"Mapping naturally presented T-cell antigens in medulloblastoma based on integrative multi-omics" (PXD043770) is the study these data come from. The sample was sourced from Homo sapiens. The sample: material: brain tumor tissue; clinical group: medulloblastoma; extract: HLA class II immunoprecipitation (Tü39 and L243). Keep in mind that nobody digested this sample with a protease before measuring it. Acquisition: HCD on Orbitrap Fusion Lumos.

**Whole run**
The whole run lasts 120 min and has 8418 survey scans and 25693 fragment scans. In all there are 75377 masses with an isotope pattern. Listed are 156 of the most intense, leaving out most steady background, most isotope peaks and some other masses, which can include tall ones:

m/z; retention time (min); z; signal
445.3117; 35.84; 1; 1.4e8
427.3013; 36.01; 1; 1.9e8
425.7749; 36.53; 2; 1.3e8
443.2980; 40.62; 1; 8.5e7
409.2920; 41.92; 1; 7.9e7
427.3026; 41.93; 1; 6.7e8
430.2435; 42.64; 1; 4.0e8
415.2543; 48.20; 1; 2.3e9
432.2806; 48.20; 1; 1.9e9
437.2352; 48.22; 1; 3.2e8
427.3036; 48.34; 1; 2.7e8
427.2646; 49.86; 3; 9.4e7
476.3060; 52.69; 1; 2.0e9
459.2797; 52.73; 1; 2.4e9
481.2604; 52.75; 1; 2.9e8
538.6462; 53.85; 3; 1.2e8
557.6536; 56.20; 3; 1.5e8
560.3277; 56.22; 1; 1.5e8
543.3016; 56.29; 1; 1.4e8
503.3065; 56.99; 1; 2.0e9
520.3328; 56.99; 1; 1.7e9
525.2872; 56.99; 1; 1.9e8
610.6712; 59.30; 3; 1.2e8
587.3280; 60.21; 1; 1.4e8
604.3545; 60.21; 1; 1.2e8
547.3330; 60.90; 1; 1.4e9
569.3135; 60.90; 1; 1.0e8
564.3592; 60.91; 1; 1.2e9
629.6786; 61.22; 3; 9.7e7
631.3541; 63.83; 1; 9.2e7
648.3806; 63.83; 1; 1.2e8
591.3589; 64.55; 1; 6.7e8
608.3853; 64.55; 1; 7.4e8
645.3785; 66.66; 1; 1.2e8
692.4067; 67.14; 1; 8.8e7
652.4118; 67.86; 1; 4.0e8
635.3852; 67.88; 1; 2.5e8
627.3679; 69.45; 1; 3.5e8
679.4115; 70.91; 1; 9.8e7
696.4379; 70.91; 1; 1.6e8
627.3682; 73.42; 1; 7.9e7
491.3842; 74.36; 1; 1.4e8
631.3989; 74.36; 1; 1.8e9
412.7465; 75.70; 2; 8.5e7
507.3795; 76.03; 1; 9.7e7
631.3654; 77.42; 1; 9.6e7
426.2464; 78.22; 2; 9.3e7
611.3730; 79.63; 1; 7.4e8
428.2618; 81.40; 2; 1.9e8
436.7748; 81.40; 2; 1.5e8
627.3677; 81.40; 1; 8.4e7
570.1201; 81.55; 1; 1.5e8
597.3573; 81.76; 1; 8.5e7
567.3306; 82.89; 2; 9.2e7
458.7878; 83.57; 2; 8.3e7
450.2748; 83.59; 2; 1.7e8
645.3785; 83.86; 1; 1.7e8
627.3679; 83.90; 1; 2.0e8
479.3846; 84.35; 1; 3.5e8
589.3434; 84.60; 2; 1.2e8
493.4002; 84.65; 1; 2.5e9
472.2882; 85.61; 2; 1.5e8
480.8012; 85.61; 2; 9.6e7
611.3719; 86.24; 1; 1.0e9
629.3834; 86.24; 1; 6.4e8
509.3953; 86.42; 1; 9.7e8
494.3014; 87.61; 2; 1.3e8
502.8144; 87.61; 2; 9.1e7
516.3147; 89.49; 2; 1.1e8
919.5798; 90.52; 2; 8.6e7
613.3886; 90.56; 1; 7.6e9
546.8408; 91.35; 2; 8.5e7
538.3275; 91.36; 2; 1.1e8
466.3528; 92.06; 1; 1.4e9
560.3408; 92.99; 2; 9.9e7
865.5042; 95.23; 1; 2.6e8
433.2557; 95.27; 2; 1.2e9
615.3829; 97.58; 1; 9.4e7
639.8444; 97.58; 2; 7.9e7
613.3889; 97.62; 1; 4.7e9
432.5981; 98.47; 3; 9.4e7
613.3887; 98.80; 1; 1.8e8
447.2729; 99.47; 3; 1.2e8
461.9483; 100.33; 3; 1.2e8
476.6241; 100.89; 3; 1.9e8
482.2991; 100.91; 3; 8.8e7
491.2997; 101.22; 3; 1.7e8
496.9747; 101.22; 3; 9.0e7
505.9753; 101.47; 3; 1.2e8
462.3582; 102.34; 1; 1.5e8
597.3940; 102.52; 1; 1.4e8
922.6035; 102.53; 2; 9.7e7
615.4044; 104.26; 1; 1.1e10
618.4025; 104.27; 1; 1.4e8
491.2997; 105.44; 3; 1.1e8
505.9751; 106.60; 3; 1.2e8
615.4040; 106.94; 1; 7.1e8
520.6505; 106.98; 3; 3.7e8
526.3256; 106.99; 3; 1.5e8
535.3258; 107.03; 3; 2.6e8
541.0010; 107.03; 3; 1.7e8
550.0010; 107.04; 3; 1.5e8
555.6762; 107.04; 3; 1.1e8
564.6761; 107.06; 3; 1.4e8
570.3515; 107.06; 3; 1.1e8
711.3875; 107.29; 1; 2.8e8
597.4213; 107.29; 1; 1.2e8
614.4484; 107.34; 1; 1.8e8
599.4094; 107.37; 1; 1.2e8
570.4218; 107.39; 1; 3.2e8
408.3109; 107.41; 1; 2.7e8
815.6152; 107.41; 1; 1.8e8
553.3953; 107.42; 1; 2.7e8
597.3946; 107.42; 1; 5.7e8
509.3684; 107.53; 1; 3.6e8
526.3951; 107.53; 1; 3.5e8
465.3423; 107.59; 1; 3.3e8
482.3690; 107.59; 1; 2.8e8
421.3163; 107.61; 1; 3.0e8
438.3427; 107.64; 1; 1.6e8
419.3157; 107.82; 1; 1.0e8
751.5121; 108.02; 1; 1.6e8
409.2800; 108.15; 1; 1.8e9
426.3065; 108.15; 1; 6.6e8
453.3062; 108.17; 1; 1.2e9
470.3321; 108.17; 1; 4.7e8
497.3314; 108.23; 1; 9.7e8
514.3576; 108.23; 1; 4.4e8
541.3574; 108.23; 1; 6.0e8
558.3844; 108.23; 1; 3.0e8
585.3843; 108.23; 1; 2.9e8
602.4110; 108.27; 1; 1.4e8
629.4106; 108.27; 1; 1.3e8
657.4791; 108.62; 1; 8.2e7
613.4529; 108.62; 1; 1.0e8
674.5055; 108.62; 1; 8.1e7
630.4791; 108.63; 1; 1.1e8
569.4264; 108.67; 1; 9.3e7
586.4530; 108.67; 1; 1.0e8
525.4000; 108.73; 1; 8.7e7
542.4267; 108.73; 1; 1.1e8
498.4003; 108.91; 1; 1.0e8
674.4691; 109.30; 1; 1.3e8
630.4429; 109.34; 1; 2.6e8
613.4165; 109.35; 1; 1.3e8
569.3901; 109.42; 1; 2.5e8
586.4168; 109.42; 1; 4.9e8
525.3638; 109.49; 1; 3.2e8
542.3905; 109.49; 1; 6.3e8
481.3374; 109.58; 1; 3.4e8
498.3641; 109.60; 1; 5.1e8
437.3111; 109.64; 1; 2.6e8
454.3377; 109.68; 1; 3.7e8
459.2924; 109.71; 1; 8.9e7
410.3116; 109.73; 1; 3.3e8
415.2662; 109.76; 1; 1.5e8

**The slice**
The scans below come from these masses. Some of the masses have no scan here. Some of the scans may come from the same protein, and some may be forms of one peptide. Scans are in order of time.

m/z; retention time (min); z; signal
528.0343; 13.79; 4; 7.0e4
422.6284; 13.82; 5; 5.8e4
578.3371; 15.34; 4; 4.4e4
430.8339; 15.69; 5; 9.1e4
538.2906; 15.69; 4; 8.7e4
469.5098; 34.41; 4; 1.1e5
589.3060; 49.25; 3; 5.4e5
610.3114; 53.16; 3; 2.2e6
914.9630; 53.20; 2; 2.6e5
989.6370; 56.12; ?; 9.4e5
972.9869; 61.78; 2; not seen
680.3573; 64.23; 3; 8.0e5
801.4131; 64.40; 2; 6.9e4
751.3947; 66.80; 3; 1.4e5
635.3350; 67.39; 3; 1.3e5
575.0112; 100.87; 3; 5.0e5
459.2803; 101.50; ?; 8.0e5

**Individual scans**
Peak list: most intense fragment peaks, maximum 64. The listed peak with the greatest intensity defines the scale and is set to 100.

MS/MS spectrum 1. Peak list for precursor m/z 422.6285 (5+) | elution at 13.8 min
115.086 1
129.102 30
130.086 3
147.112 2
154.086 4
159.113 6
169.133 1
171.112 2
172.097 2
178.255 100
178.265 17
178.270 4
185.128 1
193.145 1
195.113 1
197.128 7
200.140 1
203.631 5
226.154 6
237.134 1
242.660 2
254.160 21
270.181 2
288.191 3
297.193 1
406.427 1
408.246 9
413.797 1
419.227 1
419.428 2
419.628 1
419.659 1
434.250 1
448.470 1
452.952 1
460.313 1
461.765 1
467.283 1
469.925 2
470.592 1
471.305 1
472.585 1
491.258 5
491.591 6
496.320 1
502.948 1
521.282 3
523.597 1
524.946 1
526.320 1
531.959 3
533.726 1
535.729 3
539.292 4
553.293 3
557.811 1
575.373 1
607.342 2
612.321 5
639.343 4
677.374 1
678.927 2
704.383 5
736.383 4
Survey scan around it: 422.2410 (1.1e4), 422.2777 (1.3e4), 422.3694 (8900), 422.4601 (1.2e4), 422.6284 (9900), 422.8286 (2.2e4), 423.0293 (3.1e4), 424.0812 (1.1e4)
Fragment matches: {"147.11": "y1 +K", "612.32": "y5", "557.81": "y9^2+", "639.34": "y10^2+ +Y", "736.38": "y12^2+ +GH", "491.26": "y12^3+", "553.29": "y14^3+ +SV", "254.16": "b2 +RP", "539.29": "b5 +PTS", "129.10": "y1-H2O", "130.09": "y1-NH3", "607.34": "y10-CH4SO^2+", "704.38": "y12-CH4SO^2+", "237.13": "b2-NH3", "434.25": "b4-H2O", "521.28": "b5-H2O", "677.37": "b7-H2O", "419.23": "prec-NH3^5+", "419.43": "prec-NH3^5+ iso1", "419.63": "prec-NH3^5+ iso2", "491.59": "y12^3+ iso1"}
Rank 1: RPPTSVGHYKM(ox)VKHRGDK
Estimated confidence: 90%
From: Beta-1,4-galactosyltransferase 3 (B4GALT3, O60512)

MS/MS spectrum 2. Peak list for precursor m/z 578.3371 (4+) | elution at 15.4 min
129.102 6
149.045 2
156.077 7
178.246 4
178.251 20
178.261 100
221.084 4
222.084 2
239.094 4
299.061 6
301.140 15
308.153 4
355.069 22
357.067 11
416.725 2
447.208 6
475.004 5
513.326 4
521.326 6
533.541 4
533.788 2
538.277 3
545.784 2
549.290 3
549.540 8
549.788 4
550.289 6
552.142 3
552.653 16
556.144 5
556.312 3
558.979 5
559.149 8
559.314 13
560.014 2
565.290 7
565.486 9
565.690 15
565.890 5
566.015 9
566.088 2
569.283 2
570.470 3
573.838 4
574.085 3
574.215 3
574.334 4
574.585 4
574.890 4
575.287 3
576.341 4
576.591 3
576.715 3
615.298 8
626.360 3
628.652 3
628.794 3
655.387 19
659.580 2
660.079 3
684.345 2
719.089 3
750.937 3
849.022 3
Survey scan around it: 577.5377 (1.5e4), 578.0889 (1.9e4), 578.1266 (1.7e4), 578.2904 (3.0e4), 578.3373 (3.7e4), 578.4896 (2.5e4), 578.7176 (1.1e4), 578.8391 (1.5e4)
Fragment matches: {"156.08": "y1 +H", "447.21": "y4 +PGH", "615.30": "y6 +PA", "308.15": "y6^2+", "552.65": "y16^3+", "655.39": "b6", "513.33": "b14^3+", "566.02": "b16^3+ +SA", "719.09": "b21^3+", "573.84": "prec-H2O^4+", "574.09": "prec-NH3^4+", "574.33": "prec-NH3^4+ iso1", "574.59": "prec-NH3^4+ iso2"}
Rank 1: KIRAADKRSKALKASAPAPGHH
Estimated confidence: 60%
From: ATP synthase F(0) complex subunit j, mitochondrial (ATP5MJ, P56378), if the peptide is right

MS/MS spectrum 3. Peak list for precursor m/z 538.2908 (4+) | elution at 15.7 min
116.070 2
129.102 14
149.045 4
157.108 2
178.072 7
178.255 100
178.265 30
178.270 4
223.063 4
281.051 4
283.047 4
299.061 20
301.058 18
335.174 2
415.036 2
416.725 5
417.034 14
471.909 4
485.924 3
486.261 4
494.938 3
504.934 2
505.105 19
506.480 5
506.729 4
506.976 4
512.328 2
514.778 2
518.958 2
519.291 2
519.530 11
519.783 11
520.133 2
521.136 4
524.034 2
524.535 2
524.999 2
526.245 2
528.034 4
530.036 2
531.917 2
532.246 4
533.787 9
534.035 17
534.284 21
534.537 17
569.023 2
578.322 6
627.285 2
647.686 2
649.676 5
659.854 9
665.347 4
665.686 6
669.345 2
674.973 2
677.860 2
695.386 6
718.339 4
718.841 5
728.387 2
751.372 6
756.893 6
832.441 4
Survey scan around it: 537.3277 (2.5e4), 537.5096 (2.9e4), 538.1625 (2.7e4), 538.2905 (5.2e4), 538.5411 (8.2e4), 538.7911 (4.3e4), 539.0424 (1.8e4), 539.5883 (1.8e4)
Relative to scan 1, this peptide measures about 41.03 Da heavier. Shifted by that mass, divided by the ion's charge: that scan's y9^2+ to 578.32 (y10^2+ here), y10^2+ to 659.85 (y11^2+ here), y12^2+ to 756.89 (y13^2+ here), y12^3+ to 504.93 (y13^3+ here).
Fragment matches: {"669.35": "y6", "335.17": "y6^2+", "578.32": "y10^2+", "659.85": "y11^2+ +Y", "728.39": "y12^2+ +H", "485.92": "y12^3+", "756.89": "y13^2+ +G", "504.93": "y13^3+", "665.35": "y18^3+", "695.39": "b7", "832.44": "b8 +H", "416.73": "b8^2+", "649.68": "b17^3+", "533.79": "prec-H2O^4+", "534.04": "prec-NH3^4+", "486.26": "y12^3+ iso1", "534.28": "prec-NH3^4+ iso1", "534.54": "prec-NH3^4+ iso2", "665.69": "y18^3+ iso1"}
Rank 1: RPPTSVGHYKMVKHRGDKG
Estimated confidence: 90%
From: Beta-1,4-galactosyltransferase 3 (B4GALT3, O60512)

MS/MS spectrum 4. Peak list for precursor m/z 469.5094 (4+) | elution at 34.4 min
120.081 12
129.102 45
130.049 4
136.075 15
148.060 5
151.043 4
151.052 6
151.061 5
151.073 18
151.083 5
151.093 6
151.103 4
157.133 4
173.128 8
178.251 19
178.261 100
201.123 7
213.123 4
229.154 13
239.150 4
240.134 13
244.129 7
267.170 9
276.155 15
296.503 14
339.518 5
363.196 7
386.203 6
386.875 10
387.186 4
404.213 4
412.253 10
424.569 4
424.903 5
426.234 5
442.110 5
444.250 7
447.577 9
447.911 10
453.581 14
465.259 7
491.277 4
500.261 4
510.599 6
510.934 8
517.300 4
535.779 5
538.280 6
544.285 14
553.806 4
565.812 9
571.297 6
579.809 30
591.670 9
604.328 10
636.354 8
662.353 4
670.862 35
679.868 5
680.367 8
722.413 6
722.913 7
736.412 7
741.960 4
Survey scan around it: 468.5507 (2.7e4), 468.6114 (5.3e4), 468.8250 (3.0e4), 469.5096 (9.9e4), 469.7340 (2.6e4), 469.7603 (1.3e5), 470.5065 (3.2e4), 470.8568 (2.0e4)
Fragment matches: {"148.06": "y1 +E", "276.16": "y2 +K", "404.21": "y3 +Q", "517.30": "y4 +I", "604.33": "y5 +S", "444.25": "b7^2+", "296.50": "b7^3+", "339.52": "b8^3+ +E", "544.29": "b9^2+ +A", "363.20": "b9^3+", "579.81": "b10^2+ +A", "386.88": "b10^3+", "636.35": "b11^2+ +L", "424.57": "b11^3+", "679.87": "b12^2+ +S", "453.58": "b12^3+", "736.41": "b13^2+ +I", "491.28": "b13^3+", "130.05": "y1-H2O", "386.20": "y3-H2O", "387.19": "y3-NH3", "239.15": "b2-NH3", "120.08": "b2-NH3^2+", "500.26": "b8-NH3^2+", "535.78": "b9-NH3^2+", "571.30": "b10-NH3^2+", "670.86": "b12-H2O^2+", "424.90": "b11^3+ iso1"}
Rank 1: VRGRRFDEAALSIQKE
Estimated confidence: 95%
From: Gamma-soluble NSF attachment protein (NAPG, Q99747)

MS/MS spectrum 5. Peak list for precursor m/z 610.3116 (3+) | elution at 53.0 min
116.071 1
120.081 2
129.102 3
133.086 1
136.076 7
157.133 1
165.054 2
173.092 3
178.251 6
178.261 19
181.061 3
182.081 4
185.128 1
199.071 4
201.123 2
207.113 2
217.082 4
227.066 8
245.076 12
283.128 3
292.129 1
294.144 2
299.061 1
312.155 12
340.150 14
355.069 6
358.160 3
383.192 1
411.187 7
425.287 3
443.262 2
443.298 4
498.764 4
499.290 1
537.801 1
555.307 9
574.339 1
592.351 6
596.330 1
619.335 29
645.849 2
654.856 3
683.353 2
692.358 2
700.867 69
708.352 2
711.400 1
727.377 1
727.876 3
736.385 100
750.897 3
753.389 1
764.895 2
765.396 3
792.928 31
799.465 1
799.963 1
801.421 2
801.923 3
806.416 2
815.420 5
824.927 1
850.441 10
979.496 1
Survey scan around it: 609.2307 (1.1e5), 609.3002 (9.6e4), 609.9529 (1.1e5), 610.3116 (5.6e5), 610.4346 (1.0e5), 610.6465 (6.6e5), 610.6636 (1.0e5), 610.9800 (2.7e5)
Fragment matches: {"182.08": "y1 +Y", "283.13": "y2 +T", "753.39": "y6", "498.76": "y8^2+ +SR", "555.31": "y9^2+ +L", "619.34": "y10^2+ +Q", "700.87": "y11^2+ +Y", "736.39": "y12^2+ +A", "792.93": "y13^2+ +I", "850.44": "y14^2+ +D", "245.08": "b2 +ED", "358.16": "b3 +I", "979.50": "y8-NH3", "692.36": "y11-NH3^2+", "727.38": "y12-H2O^2+", "727.88": "y12-NH3^2+", "227.07": "b2-H2O", "340.15": "b3-H2O", "411.19": "b4-H2O", "708.35": "b12-H2O^2+", "764.90": "b13-H2O^2+", "765.40": "b13-NH3^2+", "815.42": "b14-H2O^2+", "217.08": "a2", "157.13": "int. IA-CO", "185.13": "int. IA", "201.12": "int. LS", "292.13": "int. YQ", "136.08": "imm. Y"}
Rank 1: EDIAYQLSRSRNITY
Estimated confidence: 99%
From: Prohibitin 1 (PHB1, P35232)

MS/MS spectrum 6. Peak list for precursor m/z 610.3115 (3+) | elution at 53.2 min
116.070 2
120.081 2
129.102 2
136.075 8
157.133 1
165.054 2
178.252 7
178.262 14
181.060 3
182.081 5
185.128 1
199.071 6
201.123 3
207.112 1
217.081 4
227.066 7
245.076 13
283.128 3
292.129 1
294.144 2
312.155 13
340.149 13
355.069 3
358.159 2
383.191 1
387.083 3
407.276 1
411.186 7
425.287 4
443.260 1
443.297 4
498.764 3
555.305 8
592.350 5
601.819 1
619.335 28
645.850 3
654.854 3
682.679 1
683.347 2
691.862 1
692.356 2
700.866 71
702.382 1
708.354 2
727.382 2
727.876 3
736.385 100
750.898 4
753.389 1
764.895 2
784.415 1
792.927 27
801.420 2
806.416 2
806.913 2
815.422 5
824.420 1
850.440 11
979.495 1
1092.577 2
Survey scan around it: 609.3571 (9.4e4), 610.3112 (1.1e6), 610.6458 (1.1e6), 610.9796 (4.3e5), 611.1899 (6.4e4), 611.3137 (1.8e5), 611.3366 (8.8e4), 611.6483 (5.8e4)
The same precursor as scan 5 and at about the same time. Recurring here: that scan's y6, y8^2+, y9^2+, y10^2+, y11^2+, y12^2+, y13^2+ and y14^2+.
Fragment matches: {"182.08": "y1 +Y", "283.13": "y2 +T", "753.39": "y6", "498.76": "y8^2+ +SR", "555.31": "y9^2+ +L", "619.34": "y10^2+ +Q", "700.87": "y11^2+ +Y", "736.39": "y12^2+ +A", "792.93": "y13^2+ +I", "850.44": "y14^2+ +D", "245.08": "b2 +ED", "358.16": "b3 +I", "824.42": "b14^2+", "979.50": "y8-NH3", "1092.58": "y9-NH3", "691.86": "y11-H2O^2+", "692.36": "y11-NH3^2+", "727.38": "y12-H2O^2+", "727.88": "y12-NH3^2+", "784.42": "y13-NH3^2+", "227.07": "b2-H2O", "340.15": "b3-H2O", "411.19": "b4-H2O", "708.35": "b12-H2O^2+", "764.90": "b13-H2O^2+", "815.42": "b14-H2O^2+", "217.08": "a2", "157.13": "int. IA-CO", "185.13": "int. IA", "201.12": "int. LS", "292.13": "int. YQ", "136.08": "imm. Y"}
Rank 1: EDIAYQLSRSRNITY
Estimated confidence: 99%
From: Prohibitin 1 (PHB1, P35232)

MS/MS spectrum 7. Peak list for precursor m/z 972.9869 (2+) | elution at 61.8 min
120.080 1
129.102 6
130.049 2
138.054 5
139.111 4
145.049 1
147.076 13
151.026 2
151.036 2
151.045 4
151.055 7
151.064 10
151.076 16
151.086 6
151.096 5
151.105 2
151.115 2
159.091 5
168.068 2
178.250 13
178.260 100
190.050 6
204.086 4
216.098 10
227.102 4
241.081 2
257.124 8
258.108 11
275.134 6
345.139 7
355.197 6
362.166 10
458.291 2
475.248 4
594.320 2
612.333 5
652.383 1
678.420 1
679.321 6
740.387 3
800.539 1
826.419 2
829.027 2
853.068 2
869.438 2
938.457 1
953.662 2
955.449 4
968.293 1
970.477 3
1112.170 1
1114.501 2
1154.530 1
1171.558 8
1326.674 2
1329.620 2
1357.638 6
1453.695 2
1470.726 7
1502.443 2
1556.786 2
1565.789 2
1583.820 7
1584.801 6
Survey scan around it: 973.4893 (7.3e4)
Fragment matches: {"147.08": "y1 +Q", "275.13": "y2 +Q", "362.17": "y3 +S", "475.25": "y4 +L", "612.33": "b6", "740.39": "b7 +Q", "869.44": "b8 +E", "970.48": "b9 +T", "1171.56": "b11 +SN", "1357.64": "b12 +W", "679.32": "b12^2+", "1470.73": "b13 +L", "1583.82": "b14 +L", "130.05": "y1-NH3", "257.12": "y2-H2O", "258.11": "y2-NH3", "345.14": "y3-NH3", "1556.79": "y13-H2O", "594.32": "b6-H2O", "1154.53": "b11-NH3", "1453.70": "b13-NH3", "1565.79": "b14-H2O", "355.20": "int. PEK", "159.09": "imm. W"}
Rank 1: GSPEKLQETSNWLLSQQ
Estimated confidence: 99%
From: Complement C4-A (C4A, P0C0L4) (or a close relative)

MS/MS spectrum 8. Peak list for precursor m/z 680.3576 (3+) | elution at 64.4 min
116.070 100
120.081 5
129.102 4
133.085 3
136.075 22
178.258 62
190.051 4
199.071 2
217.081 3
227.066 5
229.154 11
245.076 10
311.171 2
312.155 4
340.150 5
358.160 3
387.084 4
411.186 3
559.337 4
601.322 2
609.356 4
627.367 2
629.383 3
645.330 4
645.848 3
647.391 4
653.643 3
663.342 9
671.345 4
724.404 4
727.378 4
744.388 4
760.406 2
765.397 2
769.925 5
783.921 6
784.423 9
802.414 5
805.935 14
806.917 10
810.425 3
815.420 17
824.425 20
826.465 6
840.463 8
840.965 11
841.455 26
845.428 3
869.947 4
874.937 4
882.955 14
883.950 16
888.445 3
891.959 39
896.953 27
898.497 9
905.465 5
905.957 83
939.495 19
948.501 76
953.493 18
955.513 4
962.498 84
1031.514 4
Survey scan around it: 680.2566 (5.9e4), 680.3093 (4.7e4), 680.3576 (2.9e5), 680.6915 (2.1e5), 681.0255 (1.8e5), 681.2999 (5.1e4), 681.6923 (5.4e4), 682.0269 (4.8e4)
Against scan 5, the neutral mass is about 210.14 Da heavier. Recurring here: scan 5's b2 and b3. Moved by the same mass, divided by the ion's charge: that scan's y10^2+ to 724.40 (y12^2+ here), y11^2+ to 805.94 (y13^2+ here), y12^2+ to 841.46 (y14^2+ here), y14^2+ to 955.51 (y16^2+ here).
Fragment matches: {"116.07": "y1 +P", "229.15": "y2 +L", "724.40": "y12^2+", "805.94": "y13^2+ +Y", "841.46": "y14^2+ +A", "955.51": "y16^2+ +DI", "245.08": "b2 +ED", "358.16": "b3 +I", "824.43": "b14^2+", "905.96": "b15^2+ +Y", "962.50": "b16^2+ +L", "227.07": "b2-H2O", "340.15": "b3-H2O", "411.19": "b4-H2O", "815.42": "b14-H2O^2+", "896.95": "b15-H2O^2+", "953.49": "b16-H2O^2+", "217.08": "a2", "136.08": "imm. Y"}
Rank 1: EDIAYQLSRSRNITYLP
Estimated confidence: 99%
From: Prohibitin 1 (PHB1, P35232)

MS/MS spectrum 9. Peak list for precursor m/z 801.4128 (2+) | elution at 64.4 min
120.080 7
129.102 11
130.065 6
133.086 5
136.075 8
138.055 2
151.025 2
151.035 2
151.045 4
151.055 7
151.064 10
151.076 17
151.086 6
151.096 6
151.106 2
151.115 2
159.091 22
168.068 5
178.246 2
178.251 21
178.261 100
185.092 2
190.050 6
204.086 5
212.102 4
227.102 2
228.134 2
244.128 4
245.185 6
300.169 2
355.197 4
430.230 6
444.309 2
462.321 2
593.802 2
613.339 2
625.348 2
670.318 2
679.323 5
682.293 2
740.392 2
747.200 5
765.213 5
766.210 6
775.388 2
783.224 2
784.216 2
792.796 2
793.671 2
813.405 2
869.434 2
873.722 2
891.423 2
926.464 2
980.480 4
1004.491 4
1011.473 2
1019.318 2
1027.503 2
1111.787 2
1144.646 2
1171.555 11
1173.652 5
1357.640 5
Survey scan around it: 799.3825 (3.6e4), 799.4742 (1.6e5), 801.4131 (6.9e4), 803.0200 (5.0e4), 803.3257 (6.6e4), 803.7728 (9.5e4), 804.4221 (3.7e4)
Against scan 7, the neutral mass is about 343.15 Da lighter. Recurring here: that scan's b7, b8, b11, b12 and b12^2+.
Fragment matches: {"245.19": "y2 +LL", "740.39": "b7", "869.43": "b8 +E", "1171.56": "b11 +TSN", "1357.64": "b12 +W", "679.32": "b12^2+", "670.32": "b12-H2O^2+", "159.09": "imm. W"}
Rank 1: GSPEKLQETSNWLL
Estimated confidence: 65%
From: Complement C4-A (C4A, P0C0L4) (or a close relative), if the peptide is right

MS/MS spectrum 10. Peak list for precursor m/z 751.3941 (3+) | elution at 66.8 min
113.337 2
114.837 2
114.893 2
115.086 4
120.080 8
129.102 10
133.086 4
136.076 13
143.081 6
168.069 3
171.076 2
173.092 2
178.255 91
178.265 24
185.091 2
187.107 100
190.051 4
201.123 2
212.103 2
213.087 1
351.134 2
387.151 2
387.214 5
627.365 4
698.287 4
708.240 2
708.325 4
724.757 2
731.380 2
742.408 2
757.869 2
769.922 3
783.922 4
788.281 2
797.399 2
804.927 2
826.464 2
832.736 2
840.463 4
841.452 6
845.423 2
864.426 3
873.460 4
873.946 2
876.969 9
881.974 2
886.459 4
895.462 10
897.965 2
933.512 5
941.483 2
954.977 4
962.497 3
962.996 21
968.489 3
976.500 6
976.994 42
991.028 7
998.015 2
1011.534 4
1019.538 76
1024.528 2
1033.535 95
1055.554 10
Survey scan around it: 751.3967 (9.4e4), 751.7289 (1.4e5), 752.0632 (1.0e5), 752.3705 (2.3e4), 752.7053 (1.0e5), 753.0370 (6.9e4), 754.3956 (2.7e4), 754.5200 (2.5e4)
Fragment matches: {"187.11": "y2 +PA", "841.45": "y14^2+", "876.97": "y15^2+ +A", "933.51": "y16^2+ +I", "991.03": "y17^2+ +D", "1055.55": "y18^2+ +E", "143.08": "b2 +AA", "387.15": "b4 +ED", "731.38": "b13^2+", "895.46": "b16^2+ +NIT", "976.99": "b17^2+ +Y", "1033.54": "b18^2+ +L", "886.46": "b16-H2O^2+", "968.49": "b17-NH3^2+", "1024.53": "b18-H2O^2+", "115.09": "a2", "201.12": "int. LS", "136.08": "imm. Y"}
Rank 1: AAEDIAYQLSRSRNITYLPA
Estimated confidence: 90%
From: Prohibitin 1 (PHB1, P35232)

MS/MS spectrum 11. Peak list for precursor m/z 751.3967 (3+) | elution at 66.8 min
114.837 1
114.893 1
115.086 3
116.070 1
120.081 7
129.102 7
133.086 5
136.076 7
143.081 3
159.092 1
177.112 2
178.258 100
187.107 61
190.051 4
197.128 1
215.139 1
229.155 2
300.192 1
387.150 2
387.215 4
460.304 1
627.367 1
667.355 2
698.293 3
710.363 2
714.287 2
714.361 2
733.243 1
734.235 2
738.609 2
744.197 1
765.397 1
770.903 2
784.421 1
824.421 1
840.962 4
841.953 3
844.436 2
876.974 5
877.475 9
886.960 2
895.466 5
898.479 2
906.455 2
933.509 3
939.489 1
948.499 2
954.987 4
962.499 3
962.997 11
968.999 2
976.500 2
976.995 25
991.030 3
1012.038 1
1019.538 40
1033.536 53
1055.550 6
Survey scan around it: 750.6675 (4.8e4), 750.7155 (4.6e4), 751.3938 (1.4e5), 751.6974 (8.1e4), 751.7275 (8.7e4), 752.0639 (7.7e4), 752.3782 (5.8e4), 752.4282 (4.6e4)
The same precursor as scan 10 and at about the same time. Recurring here: that scan's b16^2+, b17^2+, b18^2+, y2, y15^2+, y16^2+, y17^2+ and y18^2+.
Fragment matches: {"187.11": "y2 +PA", "300.19": "y3 +L", "876.97": "y15^2+", "933.51": "y16^2+ +I", "991.03": "y17^2+ +D", "1055.55": "y18^2+ +E", "143.08": "b2 +AA", "387.15": "b4 +ED", "895.47": "b16^2+", "977.00": "b17^2+ +Y", "1033.54": "b18^2+ +L", "115.09": "a2", "197.13": "int. IT-H2O", "215.14": "int. IT", "136.08": "imm. Y", "877.48": "y15^2+ iso1"}
Rank 1: AAEDIAYQLSRSRNITYLPA
Estimated confidence: 90%
From: Prohibitin 1 (PHB1, P35232)

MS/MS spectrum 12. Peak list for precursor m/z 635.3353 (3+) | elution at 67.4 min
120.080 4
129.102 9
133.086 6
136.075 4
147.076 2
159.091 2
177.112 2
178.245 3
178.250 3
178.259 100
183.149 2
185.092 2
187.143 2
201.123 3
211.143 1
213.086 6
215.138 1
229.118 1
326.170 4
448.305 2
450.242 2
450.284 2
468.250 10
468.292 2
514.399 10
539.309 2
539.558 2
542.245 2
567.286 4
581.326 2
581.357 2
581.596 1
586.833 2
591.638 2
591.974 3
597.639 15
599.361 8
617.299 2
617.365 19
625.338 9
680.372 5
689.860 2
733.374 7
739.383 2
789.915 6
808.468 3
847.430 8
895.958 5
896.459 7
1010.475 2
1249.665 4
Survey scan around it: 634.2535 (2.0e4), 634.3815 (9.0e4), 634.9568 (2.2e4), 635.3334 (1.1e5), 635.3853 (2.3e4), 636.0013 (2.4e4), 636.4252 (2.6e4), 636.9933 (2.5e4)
Fragment matches: {"567.29": "y5", "680.37": "y6 +I", "808.47": "y7 +K", "1249.67": "y11", "625.34": "y11^2+", "689.86": "y12^2+ +E", "733.37": "y13^2+ +S", "789.92": "y14^2+ +I", "847.43": "y15^2+ +D", "895.96": "y16^2+ +P", "597.64": "y16^3+", "211.14": "b2 +IP", "326.17": "b3 +D", "739.38": "b14-H2O^2+", "183.15": "a2", "542.25": "int. PDISE", "120.08": "imm. F", "159.09": "imm. W", "896.46": "y16^2+ iso1"}
Rank 1: IPDISEPGTWKISARFS
Estimated confidence: 99%
From: Complement C4-A (C4A, P0C0L4) (or a close relative)

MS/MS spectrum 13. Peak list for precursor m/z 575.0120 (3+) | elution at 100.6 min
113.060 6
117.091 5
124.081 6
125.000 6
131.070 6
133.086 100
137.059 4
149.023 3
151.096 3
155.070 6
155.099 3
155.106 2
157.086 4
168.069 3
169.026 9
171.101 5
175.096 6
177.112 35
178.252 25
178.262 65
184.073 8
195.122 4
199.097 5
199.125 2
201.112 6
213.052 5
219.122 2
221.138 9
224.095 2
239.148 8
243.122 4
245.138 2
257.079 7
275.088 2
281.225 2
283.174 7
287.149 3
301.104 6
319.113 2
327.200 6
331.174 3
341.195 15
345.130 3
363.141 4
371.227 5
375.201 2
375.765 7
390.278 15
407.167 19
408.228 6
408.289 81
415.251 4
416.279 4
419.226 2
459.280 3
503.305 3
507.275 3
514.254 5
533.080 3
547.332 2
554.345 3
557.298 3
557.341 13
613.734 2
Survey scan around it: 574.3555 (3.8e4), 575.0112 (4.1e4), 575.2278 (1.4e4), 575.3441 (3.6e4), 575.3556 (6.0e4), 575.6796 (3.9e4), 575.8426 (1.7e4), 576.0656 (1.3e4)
Fragment matches: no assignments
Rank 1: unassigned

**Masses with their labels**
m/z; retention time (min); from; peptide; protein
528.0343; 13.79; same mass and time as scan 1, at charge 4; RPPTSVGHYKM(ox)VKHRGDK; B4GALT3
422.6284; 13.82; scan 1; RPPTSVGHYKM(ox)VKHRGDK; B4GALT3
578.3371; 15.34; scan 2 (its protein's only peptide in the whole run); KIRAADKRSKALKASAPAPGHH (uncertain); ATP5MJ, if the peptide is right (rests on one peptide)
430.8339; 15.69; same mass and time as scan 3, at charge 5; RPPTSVGHYKMVKHRGDKG; B4GALT3
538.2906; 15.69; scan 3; RPPTSVGHYKMVKHRGDKG; B4GALT3
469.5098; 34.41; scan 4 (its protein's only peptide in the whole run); VRGRRFDEAALSIQKE; NAPG (rests on one peptide)
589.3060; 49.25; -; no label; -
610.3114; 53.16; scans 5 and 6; EDIAYQLSRSRNITY; PHB1
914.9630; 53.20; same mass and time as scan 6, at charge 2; EDIAYQLSRSRNITY; PHB1
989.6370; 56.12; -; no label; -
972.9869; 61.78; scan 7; GSPEKLQETSNWLLSQQ; C4A (or a close relative)
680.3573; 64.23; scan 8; EDIAYQLSRSRNITYLP; PHB1
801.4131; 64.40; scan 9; GSPEKLQETSNWLL (uncertain); C4A (or a close relative), if the peptide is right
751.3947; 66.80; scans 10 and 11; AAEDIAYQLSRSRNITYLPA; PHB1
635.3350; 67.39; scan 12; IPDISEPGTWKISARFS; C4A (or a close relative)
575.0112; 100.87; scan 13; no label; -
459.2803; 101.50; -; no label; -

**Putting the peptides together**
- Scans 1 and 3: 2 peptides of Beta-1,4-galactosyltransferase 3 (B4GALT3, O60512). These scans cover residues 278-296 of its 393 residues.
- Scans 5, 6, 8, 10 and 11: 3 peptides of Prohibitin 1 (PHB1, P35232). These scans cover residues 243-262 of its 272 residues.
- Scans 7 and 12: 2 peptides of Complement C4-A (C4A, P0C0L4). These scans cover residues 204-220 and 1095-1111 of its 1744 residues. Each could also come from a close relative. Scan 9 may belong here too.